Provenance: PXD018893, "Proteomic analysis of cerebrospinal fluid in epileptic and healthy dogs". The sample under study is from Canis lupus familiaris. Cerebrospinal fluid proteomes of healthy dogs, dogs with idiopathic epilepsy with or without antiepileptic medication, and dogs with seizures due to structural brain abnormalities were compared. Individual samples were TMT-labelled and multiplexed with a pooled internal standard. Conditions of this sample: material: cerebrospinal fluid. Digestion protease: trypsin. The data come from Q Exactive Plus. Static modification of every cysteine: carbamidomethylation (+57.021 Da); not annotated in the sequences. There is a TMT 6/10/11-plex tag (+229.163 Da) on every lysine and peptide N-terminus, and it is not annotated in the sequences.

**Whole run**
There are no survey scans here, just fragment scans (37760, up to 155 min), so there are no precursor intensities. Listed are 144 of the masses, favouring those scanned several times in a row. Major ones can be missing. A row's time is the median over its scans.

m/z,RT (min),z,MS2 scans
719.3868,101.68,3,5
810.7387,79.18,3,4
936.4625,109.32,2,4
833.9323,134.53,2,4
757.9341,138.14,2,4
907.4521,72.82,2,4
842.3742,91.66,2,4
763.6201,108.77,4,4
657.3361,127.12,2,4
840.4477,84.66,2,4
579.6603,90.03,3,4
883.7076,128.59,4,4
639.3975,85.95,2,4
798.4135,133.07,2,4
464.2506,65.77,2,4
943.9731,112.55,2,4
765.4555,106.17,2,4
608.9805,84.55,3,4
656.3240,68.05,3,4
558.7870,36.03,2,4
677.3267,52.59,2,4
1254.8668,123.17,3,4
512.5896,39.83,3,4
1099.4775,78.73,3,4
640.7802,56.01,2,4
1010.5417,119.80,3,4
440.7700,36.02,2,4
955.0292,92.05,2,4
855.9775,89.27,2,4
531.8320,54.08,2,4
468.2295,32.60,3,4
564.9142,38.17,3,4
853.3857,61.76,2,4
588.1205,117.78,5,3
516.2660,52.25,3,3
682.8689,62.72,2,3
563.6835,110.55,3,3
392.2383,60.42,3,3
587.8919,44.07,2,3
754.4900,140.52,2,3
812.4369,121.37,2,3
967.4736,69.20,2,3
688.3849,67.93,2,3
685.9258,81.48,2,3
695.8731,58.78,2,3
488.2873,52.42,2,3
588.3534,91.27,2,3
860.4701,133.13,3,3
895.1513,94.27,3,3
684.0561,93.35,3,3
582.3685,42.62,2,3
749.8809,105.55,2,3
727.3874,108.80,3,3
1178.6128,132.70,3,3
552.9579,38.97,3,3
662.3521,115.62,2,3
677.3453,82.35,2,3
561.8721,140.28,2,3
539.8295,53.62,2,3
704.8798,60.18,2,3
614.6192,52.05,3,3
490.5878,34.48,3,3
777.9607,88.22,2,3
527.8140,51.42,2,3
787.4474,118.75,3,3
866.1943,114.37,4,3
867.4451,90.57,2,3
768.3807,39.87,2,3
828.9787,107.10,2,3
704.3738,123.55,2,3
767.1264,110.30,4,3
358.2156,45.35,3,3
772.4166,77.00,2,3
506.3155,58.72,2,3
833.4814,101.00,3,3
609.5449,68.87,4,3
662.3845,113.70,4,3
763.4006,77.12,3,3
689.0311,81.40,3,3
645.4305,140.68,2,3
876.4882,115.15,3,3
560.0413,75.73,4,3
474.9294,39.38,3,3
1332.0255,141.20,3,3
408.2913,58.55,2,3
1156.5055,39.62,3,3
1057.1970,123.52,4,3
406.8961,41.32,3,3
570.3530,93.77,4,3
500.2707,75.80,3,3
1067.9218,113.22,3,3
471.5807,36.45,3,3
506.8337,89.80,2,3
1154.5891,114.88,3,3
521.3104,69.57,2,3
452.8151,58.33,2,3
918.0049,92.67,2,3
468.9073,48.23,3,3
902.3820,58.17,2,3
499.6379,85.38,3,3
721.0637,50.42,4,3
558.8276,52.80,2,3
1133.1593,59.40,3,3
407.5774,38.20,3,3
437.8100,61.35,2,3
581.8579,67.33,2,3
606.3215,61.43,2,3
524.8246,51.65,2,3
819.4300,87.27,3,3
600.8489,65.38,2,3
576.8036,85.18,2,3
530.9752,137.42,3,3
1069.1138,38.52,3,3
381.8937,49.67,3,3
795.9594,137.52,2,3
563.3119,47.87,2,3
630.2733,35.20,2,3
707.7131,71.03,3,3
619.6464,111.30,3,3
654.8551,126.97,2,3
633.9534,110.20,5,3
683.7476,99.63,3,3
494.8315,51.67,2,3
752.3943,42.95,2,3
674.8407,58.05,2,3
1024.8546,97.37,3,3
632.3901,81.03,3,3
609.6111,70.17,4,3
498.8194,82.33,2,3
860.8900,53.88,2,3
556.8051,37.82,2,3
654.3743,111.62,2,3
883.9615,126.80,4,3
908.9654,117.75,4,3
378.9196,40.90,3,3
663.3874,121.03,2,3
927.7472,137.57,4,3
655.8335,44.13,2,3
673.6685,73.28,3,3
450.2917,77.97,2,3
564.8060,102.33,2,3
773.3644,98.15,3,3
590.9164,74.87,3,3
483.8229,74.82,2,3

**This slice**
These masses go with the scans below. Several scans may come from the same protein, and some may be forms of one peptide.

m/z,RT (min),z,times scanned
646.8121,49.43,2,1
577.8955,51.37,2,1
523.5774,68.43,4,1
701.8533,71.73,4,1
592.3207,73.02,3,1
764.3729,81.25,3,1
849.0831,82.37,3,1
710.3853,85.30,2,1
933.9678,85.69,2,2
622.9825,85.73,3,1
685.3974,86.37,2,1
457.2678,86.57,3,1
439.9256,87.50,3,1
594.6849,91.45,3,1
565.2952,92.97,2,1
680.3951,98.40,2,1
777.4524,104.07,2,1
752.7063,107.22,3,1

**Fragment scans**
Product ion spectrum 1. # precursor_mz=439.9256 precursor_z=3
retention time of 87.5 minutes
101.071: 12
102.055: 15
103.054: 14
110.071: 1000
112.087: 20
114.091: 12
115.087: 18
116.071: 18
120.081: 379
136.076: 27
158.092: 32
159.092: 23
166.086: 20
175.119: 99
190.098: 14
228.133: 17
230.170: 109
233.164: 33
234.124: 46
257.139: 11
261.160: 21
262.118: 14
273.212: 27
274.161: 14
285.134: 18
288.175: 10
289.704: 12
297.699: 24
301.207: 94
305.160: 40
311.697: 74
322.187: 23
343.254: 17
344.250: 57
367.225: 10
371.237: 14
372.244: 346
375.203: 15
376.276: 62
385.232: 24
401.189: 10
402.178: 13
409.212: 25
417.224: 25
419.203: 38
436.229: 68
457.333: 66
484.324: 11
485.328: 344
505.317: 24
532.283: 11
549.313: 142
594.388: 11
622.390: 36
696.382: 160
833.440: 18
Peptide matches: {"AALHFLNFR": "confident"}
Protein: Retinoic acid receptor responder 1 (RARRES1, A0A8P0SSU5)
Fragment ions: 110.071 is immonium H | 120.081 is immonium F | 372.244 is b2 | 485.328 is b3 | 696.382 is y5 | 549.313 is y4 | 230.170 is cleaved tag | 175.119 is y1 | 301.207 is b1 | 311.697 is b4^2 | 436.229 is y3 | 457.333 is a3 | 344.250 is a2 | 234.124 is internal NF-28 | 305.160 is y2-17 | 419.203 is y3-17 | 622.390 is b4 | 233.164 is internal FL-28 | 158.092 is y1-17 | 273.212 is a1 | 417.224 is y6^2 | 385.232 is b5^2 | 322.187 is y2 | 261.160 is internal FL | 112.087 is immonium R-17 | 833.440 is y6 | 285.134 is internal HF | 228.133 is internal LN | 375.203 is internal FLN | 262.118 is internal NF | 594.388 is a4 | 257.139 is internal HF-28 | 532.283 is y4-17

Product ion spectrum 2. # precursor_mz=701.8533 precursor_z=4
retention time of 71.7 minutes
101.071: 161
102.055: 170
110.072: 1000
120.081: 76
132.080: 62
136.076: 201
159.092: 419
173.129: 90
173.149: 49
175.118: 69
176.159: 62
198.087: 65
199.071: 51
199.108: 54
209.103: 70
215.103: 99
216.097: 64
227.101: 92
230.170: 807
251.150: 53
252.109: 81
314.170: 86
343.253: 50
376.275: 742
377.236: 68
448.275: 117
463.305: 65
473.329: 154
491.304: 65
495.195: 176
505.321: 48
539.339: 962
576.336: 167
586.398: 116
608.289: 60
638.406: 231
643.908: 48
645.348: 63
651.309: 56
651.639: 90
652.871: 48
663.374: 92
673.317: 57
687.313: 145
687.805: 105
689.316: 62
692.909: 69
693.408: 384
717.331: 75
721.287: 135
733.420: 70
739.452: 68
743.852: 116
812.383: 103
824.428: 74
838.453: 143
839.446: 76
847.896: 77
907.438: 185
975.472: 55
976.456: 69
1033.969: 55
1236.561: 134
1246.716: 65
Peptide matches: {"FAQSEDVDDHIHAQENTVYK": "confident"}
Protein: Coagulation factor V (F5, A0A8C0PAQ0)
Fragment ions: 110.072 is immonium H | 539.339 is y2 | 230.170 is cleaved tag | 376.275 is y1 | 638.406 is y3 | 136.076 is immonium Y | 907.438 is b6 | 102.055 is immonium E | 576.336 is b3 | 101.071 is immonium Q | 687.313 is b10^2 | 1236.561 is b9 | 448.275 is b2 | 743.852 is b11^2 | 812.383 is b12^2 | 215.103 is internal DV | 663.374 is b4 | 651.639 is b15^3 isotope | 847.896 is b13^2 | 120.081 is immonium F | 209.103 is internal HA | 976.456 is b15^2 | 739.452 is y4 | 377.236 is b1 | 198.087 is internal QS-18 | 216.097 is internal QS | 645.348 is b4-18 | 689.316 is b16^3 | 608.289 is b14^3 | 651.309 is b15^3 | 251.150 is internal HI

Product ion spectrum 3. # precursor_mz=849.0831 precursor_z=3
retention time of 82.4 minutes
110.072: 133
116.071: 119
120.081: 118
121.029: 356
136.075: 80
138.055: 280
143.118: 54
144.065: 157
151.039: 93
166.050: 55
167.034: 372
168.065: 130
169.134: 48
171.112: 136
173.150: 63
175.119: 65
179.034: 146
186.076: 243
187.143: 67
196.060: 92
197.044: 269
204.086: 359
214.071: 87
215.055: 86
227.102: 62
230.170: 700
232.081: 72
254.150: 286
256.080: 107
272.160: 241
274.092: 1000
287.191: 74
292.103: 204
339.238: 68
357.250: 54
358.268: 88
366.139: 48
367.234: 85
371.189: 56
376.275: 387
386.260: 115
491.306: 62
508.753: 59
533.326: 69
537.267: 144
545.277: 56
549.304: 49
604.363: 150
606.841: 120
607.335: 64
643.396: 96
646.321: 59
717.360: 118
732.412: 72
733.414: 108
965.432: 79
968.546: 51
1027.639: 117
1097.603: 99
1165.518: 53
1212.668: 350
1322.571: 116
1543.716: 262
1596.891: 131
Peptide matches: {"EGSHTFQGMFGCELQNNK via the M+3 peak": "likely"}
Protein: Alpha-2-glycoprotein 1, zinc-binding (AZGP1, A0A8C0Z0R3), if the peptide is right
Fragment ions: 230.170 is cleaved tag | 376.275 is y1 | 604.363 is y3 | 537.267 is b8^2 | 110.072 is immonium H | 120.081 is immonium F | 733.414 is y4 isotope | 358.268 is y1-18 | 732.412 is y4 | 508.753 is b7^2 | 371.189 is b5^2

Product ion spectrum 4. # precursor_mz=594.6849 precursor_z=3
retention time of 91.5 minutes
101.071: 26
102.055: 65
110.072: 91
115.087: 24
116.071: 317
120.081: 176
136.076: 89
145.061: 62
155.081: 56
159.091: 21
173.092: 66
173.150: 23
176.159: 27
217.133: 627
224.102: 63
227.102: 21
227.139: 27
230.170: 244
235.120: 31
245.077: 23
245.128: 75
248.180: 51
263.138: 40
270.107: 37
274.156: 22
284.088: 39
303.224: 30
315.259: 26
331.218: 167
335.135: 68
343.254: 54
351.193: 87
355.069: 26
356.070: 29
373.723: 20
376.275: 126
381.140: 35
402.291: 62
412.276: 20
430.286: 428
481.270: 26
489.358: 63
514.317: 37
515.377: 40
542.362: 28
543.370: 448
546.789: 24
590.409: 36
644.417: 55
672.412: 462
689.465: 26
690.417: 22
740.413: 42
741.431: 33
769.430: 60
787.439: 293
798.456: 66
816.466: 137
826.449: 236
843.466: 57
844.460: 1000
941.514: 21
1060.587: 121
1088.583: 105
Peptide matches: {"AREDIFMVTLK via the M+1 peak": "likely"}
Protein: Alpha-2-glycoprotein 1, zinc-binding (AZGP1, A0A8C0Z0R3), if the peptide is right
Fragment ions: 230.170 is cleaved tag | 120.081 is immonium F | 376.275 is y1 | 351.193 is b4^2 | 102.055 is immonium E | 489.358 is y2 | 590.409 is y3 | 481.270 is b6^2 | 689.465 is y4 | 546.789 is b7^2

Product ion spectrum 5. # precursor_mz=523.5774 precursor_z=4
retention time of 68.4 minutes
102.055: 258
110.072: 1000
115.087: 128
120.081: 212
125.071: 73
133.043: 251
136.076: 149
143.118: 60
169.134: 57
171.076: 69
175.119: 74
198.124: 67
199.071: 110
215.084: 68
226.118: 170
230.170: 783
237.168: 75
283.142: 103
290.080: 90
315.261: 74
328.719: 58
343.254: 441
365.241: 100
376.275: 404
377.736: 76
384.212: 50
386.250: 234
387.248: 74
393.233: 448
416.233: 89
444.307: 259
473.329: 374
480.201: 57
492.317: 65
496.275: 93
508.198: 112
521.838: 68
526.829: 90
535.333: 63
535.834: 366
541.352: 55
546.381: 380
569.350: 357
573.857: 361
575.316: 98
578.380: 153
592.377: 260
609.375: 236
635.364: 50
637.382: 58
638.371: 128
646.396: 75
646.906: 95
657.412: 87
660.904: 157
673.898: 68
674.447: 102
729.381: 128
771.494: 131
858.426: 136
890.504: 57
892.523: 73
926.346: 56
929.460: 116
Peptide matches: {"ADKPISIHPQGIK": "confident"}
Protein: Coagulation factor V (F5, A0A8C0PAQ0)
Fragment ions: 110.072 is immonium H | 230.170 is cleaved tag | 376.275 is y1 | 546.381 is y3 | 535.834 is b6^2 | 592.377 is b7^2 | 386.250 is y5^2 | 660.904 is b8^2 | 771.494 is y5 | 283.142 is internal PQG | 526.829 is b6-18^2 | 416.233 is b2 | 657.412 is y4-17 | 377.736 is y5-17^2 | 387.248 is b3^2 | 492.317 is b5^2

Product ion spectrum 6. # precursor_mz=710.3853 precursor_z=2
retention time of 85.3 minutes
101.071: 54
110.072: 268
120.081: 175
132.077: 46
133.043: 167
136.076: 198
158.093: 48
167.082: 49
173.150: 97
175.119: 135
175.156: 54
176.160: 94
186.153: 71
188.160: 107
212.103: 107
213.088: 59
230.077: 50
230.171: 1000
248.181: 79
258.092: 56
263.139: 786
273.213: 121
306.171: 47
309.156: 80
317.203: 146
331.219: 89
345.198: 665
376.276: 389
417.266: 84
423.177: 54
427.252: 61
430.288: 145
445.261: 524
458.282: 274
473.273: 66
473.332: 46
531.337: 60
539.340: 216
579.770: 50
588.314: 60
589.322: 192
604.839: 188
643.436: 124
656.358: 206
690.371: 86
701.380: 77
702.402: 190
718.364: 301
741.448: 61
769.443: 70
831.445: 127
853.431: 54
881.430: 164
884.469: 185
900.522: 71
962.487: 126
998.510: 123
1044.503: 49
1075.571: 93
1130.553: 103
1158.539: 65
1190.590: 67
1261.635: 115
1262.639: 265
Peptide matches: {"DIMEYYK": "confident"}
Protein: Alpha-2-glycoprotein 1, zinc-binding (AZGP1, A0A8C0Z0R3)
Fragment ions: 230.171 is cleaved tag | 345.198 is b1 | 376.276 is y1 | 718.364 is b4 | 458.282 is b2 | 539.340 is y2 | 136.076 is immonium Y | 589.322 is b3 | 702.402 is y3 | 881.430 is b5 | 317.203 is a1 | 430.288 is a2 | 831.445 is y4 | 962.487 is y5 | 1075.571 is y6 | 690.371 is a4 | 701.380 is prec-18^2 | 853.431 is a5

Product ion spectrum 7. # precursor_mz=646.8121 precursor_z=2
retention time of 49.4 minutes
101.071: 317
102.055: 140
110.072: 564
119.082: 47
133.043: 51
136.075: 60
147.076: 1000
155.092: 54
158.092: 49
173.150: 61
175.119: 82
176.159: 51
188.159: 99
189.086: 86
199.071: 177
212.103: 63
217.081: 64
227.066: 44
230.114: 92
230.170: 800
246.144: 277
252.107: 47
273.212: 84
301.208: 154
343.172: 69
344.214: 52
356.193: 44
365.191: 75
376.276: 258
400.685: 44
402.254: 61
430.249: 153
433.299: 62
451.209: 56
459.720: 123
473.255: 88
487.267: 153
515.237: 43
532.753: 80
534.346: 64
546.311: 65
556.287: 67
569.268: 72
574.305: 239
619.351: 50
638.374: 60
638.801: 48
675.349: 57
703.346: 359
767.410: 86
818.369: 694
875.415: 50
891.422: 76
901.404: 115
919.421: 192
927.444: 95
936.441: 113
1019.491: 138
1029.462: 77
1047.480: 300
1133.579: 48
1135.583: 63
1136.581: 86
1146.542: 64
Peptide matches: {"AEGSEDTQVQ": "confident"}
Protein: Alpha-2-glycoprotein 1, zinc-binding (AZGP1, A0A8C0Z0R3)
Fragment ions: 147.076 is y1 | 230.170 is cleaved tag | 818.369 is b6 | 703.346 is b5 | 101.071 is immonium Q | 1047.480 is b8 | 246.144 is y2 | 574.305 is b4 | 919.421 is b7 | 199.071 is internal SE-18 | 301.208 is b1 | 430.249 is b2 | 487.267 is b3 | 102.055 is immonium E | 901.404 is b7-18 | 230.114 is internal TQ | 189.086 is internal SE-28 | 273.212 is a1 | 1029.462 is b8-18 | 891.422 is a7 | 556.287 is b4-18 | 546.311 is a4 | 217.081 is internal SE | 1146.542 is b9 | 212.103 is internal TQ-18 | 402.254 is a2 | 675.349 is a5 | 356.193 is y3-18

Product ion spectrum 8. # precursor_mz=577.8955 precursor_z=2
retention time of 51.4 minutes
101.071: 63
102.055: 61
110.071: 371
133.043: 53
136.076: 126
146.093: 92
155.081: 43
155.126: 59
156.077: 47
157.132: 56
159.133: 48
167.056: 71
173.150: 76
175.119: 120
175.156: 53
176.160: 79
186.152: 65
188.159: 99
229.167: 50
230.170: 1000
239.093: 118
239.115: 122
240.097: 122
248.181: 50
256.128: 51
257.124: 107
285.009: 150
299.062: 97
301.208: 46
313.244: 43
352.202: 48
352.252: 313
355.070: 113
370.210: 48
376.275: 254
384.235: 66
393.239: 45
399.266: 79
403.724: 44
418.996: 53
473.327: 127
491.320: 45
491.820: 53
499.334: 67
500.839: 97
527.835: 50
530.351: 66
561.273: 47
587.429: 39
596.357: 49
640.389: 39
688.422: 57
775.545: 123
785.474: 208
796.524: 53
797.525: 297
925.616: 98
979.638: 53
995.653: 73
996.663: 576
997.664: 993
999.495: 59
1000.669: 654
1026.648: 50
Peptide matches: no peptide assigned

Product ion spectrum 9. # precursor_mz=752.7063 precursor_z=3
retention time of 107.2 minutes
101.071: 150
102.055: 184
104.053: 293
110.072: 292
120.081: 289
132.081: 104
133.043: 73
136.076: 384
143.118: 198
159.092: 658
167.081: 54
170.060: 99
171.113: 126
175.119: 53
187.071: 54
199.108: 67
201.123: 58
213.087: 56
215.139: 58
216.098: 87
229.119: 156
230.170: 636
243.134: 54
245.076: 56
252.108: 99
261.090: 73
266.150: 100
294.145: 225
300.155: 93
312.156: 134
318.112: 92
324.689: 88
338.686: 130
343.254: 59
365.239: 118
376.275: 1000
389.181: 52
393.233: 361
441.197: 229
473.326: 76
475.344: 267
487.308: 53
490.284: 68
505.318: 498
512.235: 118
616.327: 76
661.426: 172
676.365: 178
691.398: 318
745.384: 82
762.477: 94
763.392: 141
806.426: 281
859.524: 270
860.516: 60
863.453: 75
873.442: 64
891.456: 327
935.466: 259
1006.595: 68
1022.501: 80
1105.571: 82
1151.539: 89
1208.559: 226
Peptide matches: {"YPWSQMEGIEDWEK": "confident"}
Protein: Alpha-2-glycoprotein 1, zinc-binding (AZGP1, A0A8C0Z0R3)
Fragment ions: 376.275 is y1 | 159.092 is immonium W | 230.170 is cleaved tag | 505.318 is y2 | 136.076 is immonium Y | 393.233 is b1 | 891.456 is b5 | 691.398 is y3 | 104.053 is immonium M | 806.426 is y4 | 935.466 is y5 | 1208.559 is b8 | 143.118 is internal GI-28 | 102.055 is immonium E | 676.365 is b3 | 101.071 is immonium Q | 763.392 is b4 | 171.113 is internal GI | 365.239 is a1 | 300.155 is internal EGI | 318.112 is internal MEG | 1151.539 is b7 | 216.098 is internal SQ | 1105.571 is y7 | 745.384 is b4-18 | 1022.501 is b6 | 261.090 is internal ME | 490.284 is b2 | 873.442 is b5-18 | 215.139 is internal IE-28 | 245.076 is internal ED | 187.071 is internal EG | 243.134 is internal IE | 487.308 is y2-18

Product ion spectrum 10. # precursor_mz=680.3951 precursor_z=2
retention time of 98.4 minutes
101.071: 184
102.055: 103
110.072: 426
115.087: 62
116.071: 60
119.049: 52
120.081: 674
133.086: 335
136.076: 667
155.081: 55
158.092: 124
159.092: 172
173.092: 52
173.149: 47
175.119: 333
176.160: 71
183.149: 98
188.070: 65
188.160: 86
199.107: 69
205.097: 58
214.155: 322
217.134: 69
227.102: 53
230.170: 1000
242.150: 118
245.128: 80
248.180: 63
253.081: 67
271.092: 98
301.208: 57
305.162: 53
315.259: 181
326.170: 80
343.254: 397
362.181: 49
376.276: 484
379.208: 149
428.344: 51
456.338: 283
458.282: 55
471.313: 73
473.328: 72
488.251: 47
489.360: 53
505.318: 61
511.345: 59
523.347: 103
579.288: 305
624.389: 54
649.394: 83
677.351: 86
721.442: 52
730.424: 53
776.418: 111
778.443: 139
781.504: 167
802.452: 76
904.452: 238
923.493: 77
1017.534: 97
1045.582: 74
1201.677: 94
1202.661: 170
Peptide matches: {"LLPLDAEGFR": "confident"}
Protein: Coagulation factor V (F5, A0A8C0PAQ0)
Fragment ions: 230.170 is cleaved tag | 120.081 is immonium F | 343.254 is b1 | 175.119 is y1 | 579.288 is y5 | 456.338 is b2 | 904.452 is y8 | 315.259 is a1 | 781.504 is b5 | 379.208 is y3 | 158.092 is y1-17 | 102.055 is immonium E | 1017.534 is y9 | 326.170 is internal PLD | 305.162 is y2-17 | 428.344 is a2 | 362.181 is y3-17

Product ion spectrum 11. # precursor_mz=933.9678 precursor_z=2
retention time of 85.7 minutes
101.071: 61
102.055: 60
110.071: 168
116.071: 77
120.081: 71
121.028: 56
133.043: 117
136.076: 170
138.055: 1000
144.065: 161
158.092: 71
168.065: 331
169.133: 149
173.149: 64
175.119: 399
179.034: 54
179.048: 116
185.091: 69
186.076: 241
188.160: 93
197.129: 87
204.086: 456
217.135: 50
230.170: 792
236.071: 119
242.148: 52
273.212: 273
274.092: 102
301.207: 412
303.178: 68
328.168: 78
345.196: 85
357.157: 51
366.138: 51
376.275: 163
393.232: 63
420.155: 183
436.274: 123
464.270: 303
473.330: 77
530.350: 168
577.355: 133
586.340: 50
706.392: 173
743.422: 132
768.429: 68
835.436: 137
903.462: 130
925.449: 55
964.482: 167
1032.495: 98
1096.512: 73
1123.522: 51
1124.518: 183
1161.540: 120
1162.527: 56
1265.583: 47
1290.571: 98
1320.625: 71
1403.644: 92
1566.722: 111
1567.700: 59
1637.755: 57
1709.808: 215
Peptide matches: {"AYLEEECPVMLQR": "confident"}
Protein: Alpha-2-glycoprotein 1, zinc-binding (AZGP1, A0A8C0Z0R3)
Fragment ions: 230.170 is cleaved tag | 301.207 is b1 | 175.119 is y1 | 464.270 is b2 | 273.212 is a1 | 1124.518 is b7 | 706.392 is b4 | 136.076 is immonium Y | 964.482 is b6 | 835.436 is b5 | 577.355 is b3 | 743.422 is y6 | 903.462 is y7 | 436.274 is a2 | 1161.540 is y9 | 133.043 is immonium C(cam) | 1566.722 is y12 | 1290.571 is y10 | 1032.495 is y8 | 328.168 is internal PVM | 1096.512 is a7 | 158.092 is y1-17 | 1320.625 is b9 | 303.178 is y2 | 101.071 is immonium Q | 102.055 is immonium E | 925.449 is prec-17^2 | 357.157 is internal CPV

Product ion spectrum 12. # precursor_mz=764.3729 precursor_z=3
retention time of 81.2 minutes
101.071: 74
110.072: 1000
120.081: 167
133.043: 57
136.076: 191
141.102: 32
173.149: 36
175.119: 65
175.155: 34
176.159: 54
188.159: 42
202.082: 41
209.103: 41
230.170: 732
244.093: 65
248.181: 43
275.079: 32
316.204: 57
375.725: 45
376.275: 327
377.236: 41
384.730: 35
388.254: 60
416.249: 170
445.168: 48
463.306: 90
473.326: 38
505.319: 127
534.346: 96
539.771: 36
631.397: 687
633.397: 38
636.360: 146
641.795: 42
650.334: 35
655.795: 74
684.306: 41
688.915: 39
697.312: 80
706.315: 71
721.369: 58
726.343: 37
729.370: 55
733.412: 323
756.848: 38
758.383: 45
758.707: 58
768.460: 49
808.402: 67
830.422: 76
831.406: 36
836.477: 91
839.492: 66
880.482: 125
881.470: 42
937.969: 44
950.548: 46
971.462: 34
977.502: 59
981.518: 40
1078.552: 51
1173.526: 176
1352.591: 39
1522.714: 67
Peptide matches: {"FSEGASYSDHTFPMEK": "confident"}
Protein: Coagulation factor V (F5, A0A8C0PAQ0)
Fragment ions: 110.072 is immonium H | 230.170 is cleaved tag | 376.275 is y1 | 733.412 is y4 | 136.076 is immonium Y | 1173.526 is b9 | 120.081 is immonium F | 636.360 is y3 | 505.319 is y2 | 880.482 is y5 | 697.312 is b11-18^2 | 655.795 is b10^2 | 706.315 is b11^2 | 808.402 is b6 | 758.707 is prec-17^3 | 721.369 is b5 | 377.236 is b1 | 981.518 is y6 | 650.334 is b4 | 971.462 is b7
Looks chimeric with: WPSETFTCNVAHPASK (3+), giving 463.306 is y2 | 534.346 is y3 | 631.397 is y4 | 768.460 is y5 | 830.422 is b5 | 839.492 is y6 | 1522.714 is b11

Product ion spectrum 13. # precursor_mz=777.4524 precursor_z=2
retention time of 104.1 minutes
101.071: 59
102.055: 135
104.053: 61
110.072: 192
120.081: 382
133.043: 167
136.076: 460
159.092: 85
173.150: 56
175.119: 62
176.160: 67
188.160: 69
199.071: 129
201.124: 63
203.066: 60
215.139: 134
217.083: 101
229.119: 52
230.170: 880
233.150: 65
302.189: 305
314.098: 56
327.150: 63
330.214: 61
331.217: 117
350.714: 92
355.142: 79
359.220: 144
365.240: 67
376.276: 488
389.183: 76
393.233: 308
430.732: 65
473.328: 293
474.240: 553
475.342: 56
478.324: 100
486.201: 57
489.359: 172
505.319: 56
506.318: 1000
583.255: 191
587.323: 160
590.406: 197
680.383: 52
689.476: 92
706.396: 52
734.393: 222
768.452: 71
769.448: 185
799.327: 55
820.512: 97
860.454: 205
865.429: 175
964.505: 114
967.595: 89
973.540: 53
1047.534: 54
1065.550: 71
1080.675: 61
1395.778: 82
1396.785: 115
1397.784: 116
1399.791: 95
Peptide matches: {"EDIFMVTLK": "confident"}
Protein: Alpha-2-glycoprotein 1, zinc-binding (AZGP1, A0A8C0Z0R3)
Fragment ions: 230.170 is cleaved tag | 474.240 is b2 | 376.276 is y1 | 120.081 is immonium F | 734.393 is b4 | 590.406 is y3 | 865.429 is b5 | 489.359 is y2 | 587.323 is b3 | 102.055 is immonium E | 331.217 is a1 | 964.505 is b6 | 820.512 is y5 | 689.476 is y4 | 967.595 is y6 | 1065.550 is b7 | 768.452 is prec-18^2 | 104.053 is immonium M | 1080.675 is y7 | 1047.534 is b7-18 | 706.396 is a4

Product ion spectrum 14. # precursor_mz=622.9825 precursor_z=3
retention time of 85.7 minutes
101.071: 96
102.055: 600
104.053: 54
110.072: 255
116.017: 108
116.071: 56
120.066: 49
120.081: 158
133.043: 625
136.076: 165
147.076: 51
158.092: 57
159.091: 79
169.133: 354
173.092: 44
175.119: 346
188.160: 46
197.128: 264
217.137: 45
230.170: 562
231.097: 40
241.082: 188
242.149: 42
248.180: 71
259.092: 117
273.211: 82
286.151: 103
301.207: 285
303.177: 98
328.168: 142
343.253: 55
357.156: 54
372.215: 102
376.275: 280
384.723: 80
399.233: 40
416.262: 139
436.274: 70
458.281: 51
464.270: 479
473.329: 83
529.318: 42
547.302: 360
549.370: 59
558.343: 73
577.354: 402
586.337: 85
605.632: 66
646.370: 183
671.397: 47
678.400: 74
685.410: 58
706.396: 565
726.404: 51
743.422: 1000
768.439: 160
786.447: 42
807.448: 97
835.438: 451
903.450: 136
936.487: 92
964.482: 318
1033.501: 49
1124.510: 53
The same neutral mass as scan 11, in a different charge state and at about the same time. Shared peaks include scan 11's b4, b5, b6, b7, y1, y2, y6 and y7.
Peptide matches: {"AYLEEECPVMLQR": "confident"}
Protein: Alpha-2-glycoprotein 1, zinc-binding (AZGP1, A0A8C0Z0R3)
Fragment ions: 743.422 is y6 | 133.043 is immonium C(cam) | 102.055 is immonium E | 706.396 is b4 | 230.170 is cleaved tag | 464.270 is b2 | 835.438 is b5 | 577.354 is b3 | 547.302 is y4 | 169.133 is internal PV-28 | 175.119 is y1 | 964.482 is b6 | 301.207 is b1 | 197.128 is internal PV | 241.082 is internal EE-18 | 646.370 is y5 | 136.076 is immonium Y | 328.168 is internal PVM | 416.262 is y3 | 903.450 is y7 | 259.092 is internal EE | 286.151 is y2-17 | 372.215 is y6^2 | 303.177 is y2 | 807.448 is a5 | 101.071 is immonium Q | 936.487 is a6 | 273.211 is a1 | 678.400 is a4 | 436.274 is a2 | 158.092 is y1-17 | 104.053 is immonium M | 357.156 is internal CPV | 1124.510 is b7 | 242.149 is internal LQ | 399.233 is y3-17 | 231.097 is internal EE-28

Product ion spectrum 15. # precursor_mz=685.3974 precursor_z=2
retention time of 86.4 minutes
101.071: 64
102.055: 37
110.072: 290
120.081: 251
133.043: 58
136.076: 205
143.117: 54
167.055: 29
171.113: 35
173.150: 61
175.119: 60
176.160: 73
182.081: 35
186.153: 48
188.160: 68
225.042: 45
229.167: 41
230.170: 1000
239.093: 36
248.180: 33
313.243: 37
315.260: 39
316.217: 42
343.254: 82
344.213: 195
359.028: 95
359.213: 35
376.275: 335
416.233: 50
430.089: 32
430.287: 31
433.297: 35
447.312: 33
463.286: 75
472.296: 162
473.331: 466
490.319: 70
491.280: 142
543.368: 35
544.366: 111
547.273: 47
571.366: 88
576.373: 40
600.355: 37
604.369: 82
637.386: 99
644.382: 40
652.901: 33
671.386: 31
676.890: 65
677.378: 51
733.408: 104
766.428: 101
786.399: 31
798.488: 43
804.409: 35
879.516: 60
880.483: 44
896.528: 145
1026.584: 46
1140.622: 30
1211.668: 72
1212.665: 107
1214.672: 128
Peptide matches: {"NFIEFNK": "confident"}
Protein: Alpha-2-glycoprotein 1, zinc-binding (AZGP1, A0A8C0Z0R3)
Fragment ions: 230.170 is cleaved tag | 376.275 is y1 | 120.081 is immonium F | 344.213 is b1 | 491.280 is b2 | 733.408 is b4 | 766.428 is y4 | 637.386 is y3 | 604.369 is b3 | 463.286 is a2 | 490.319 is y2 | 676.890 is prec-17^2 | 879.516 is y5 | 1026.584 is y6 | 880.483 is b5 | 316.217 is a1 | 576.373 is a3 | 102.055 is immonium E

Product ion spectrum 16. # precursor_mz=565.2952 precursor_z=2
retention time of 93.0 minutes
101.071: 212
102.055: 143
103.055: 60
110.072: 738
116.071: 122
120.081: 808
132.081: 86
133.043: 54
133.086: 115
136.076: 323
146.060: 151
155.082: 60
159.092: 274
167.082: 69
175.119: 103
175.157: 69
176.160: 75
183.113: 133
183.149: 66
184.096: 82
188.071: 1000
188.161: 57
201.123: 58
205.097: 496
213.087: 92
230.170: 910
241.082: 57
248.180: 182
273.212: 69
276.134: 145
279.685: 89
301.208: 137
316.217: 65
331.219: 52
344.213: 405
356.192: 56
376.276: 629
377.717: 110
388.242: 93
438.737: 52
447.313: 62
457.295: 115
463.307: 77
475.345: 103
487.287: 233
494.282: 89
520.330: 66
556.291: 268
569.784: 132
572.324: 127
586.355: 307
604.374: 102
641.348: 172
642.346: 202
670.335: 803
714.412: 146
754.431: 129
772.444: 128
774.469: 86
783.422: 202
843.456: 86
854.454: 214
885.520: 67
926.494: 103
Peptide matches: {"NPDNIAAW": "confident"}
Protein: Coagulation factor V (F5, A0A8C0PAQ0)
Fragment ions: 230.170 is cleaved tag | 670.335 is b4 | 205.097 is y1 | 344.213 is b1 | 159.092 is immonium W | 556.291 is b3 | 854.454 is b6 | 783.422 is b5 | 276.134 is y2 | 316.217 is a1

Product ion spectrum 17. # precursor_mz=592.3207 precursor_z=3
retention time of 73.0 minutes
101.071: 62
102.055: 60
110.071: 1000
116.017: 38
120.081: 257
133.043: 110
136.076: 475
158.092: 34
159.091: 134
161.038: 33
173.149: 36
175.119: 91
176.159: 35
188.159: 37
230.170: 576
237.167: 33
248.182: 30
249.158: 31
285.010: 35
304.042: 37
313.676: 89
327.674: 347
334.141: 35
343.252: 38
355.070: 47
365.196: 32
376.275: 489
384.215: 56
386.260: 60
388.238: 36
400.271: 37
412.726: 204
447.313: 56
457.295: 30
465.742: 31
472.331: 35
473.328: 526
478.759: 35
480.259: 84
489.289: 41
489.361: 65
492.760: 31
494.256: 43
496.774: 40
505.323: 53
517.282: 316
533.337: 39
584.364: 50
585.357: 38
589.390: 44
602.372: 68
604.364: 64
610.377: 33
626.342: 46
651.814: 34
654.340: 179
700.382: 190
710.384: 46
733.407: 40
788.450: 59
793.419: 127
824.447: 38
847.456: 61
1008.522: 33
Peptide matches: {"ASEHLGYWEPK": "confident"}
Protein: Coagulation factor V (F5, A0A8C0PAQ0)
Fragment ions: 110.071 is immonium H | 230.170 is cleaved tag | 473.328 is y2 | 376.275 is y1 | 136.076 is immonium Y | 327.674 is b4^2 | 517.282 is b3 | 412.726 is b6^2 | 654.340 is b4 | 159.091 is immonium W | 602.372 is y3 | 102.055 is immonium E | 788.450 is y4 | 384.215 is b5^2 | 584.364 is y3-18 | 626.342 is a4 | 494.256 is b7^2 | 489.289 is a3 | 824.447 is b6 | 388.238 is b2 | 651.814 is b9^2 | 237.167 is y2^2

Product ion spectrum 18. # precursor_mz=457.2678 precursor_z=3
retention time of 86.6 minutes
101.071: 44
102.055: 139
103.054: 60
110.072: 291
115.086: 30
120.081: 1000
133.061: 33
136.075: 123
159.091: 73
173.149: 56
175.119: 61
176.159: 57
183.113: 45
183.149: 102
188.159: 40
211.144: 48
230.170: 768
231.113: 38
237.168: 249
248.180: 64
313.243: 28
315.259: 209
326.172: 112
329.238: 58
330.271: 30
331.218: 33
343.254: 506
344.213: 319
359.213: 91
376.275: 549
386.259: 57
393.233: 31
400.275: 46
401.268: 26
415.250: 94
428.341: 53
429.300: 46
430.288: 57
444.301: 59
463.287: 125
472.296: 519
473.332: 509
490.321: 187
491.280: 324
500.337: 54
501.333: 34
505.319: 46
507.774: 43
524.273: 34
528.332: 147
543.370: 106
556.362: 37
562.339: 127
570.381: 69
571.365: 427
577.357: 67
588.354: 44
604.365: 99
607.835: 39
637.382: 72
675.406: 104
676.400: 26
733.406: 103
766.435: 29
Same neutral mass as scan 15, at another charge and at about the same time. Recurring here: that scan's b1, b2, b3, b4, y1, y2, y3 and y4.
Peptide matches: {"NFIEFNK": "confident"}
Protein: Alpha-2-glycoprotein 1, zinc-binding (AZGP1, A0A8C0Z0R3)
Fragment ions: 120.081 is immonium F | 230.170 is cleaved tag | 376.275 is y1 | 491.280 is b2 | 344.213 is b1 | 490.321 is y2 | 102.055 is immonium E | 463.287 is a2 | 733.406 is b4 | 604.365 is b3 | 637.382 is y3 | 766.435 is y4

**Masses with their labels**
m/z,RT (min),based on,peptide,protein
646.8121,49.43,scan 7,AEGSEDTQVQ,AZGP1
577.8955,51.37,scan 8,unknown,-
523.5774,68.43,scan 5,ADKPISIHPQGIK,Coagulation factor V (A0A8C0PAQ0)
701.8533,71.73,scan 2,FAQSEDVDDHIHAQENTVYK,Coagulation factor V (A0A8C0PAQ0)
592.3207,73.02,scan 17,ASEHLGYWEPK,Coagulation factor V (A0A8C0PAQ0)
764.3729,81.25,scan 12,FSEGASYSDHTFPMEK,Coagulation factor V (A0A8C0PAQ0)
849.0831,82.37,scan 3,EGSHTFQGMFGCELQNNK via the M+3 peak (uncertain),"AZGP1, if the peptide is right"
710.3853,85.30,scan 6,DIMEYYK,AZGP1
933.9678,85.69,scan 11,AYLEEECPVMLQR,AZGP1
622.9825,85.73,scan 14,AYLEEECPVMLQR,AZGP1
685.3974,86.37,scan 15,NFIEFNK,AZGP1
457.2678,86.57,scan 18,NFIEFNK,AZGP1
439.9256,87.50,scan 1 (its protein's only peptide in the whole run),AALHFLNFR,RARRES1 (rests on one peptide)
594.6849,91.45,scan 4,AREDIFMVTLK via the M+1 peak (uncertain),"AZGP1, if the peptide is right"
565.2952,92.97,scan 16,NPDNIAAW,Coagulation factor V (A0A8C0PAQ0)
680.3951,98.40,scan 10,LLPLDAEGFR,Coagulation factor V (A0A8C0PAQ0)
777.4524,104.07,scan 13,EDIFMVTLK,AZGP1
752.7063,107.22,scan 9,YPWSQMEGIEDWEK,AZGP1

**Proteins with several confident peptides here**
- Scans 2, 5, 10, 12, 16 and 17: 6 peptides of Coagulation factor V (F5, A0A8C0PAQ0). These scans cover residues 106-118, 122-137, 850-859, 1696-1703, 1729-1748 and 2058-2068 of its 2357 residues.
- Scans 6, 7, 9, 11, 13, 14, 15 and 18: 6 peptides of Alpha-2-glycoprotein 1, zinc-binding (AZGP1, A0A8C0Z0R3). These scans cover residues 72-85, 94-109, 143-149, 180-192 and 306-315 of its 315 residues. Scans 3 and 4 may belong here too.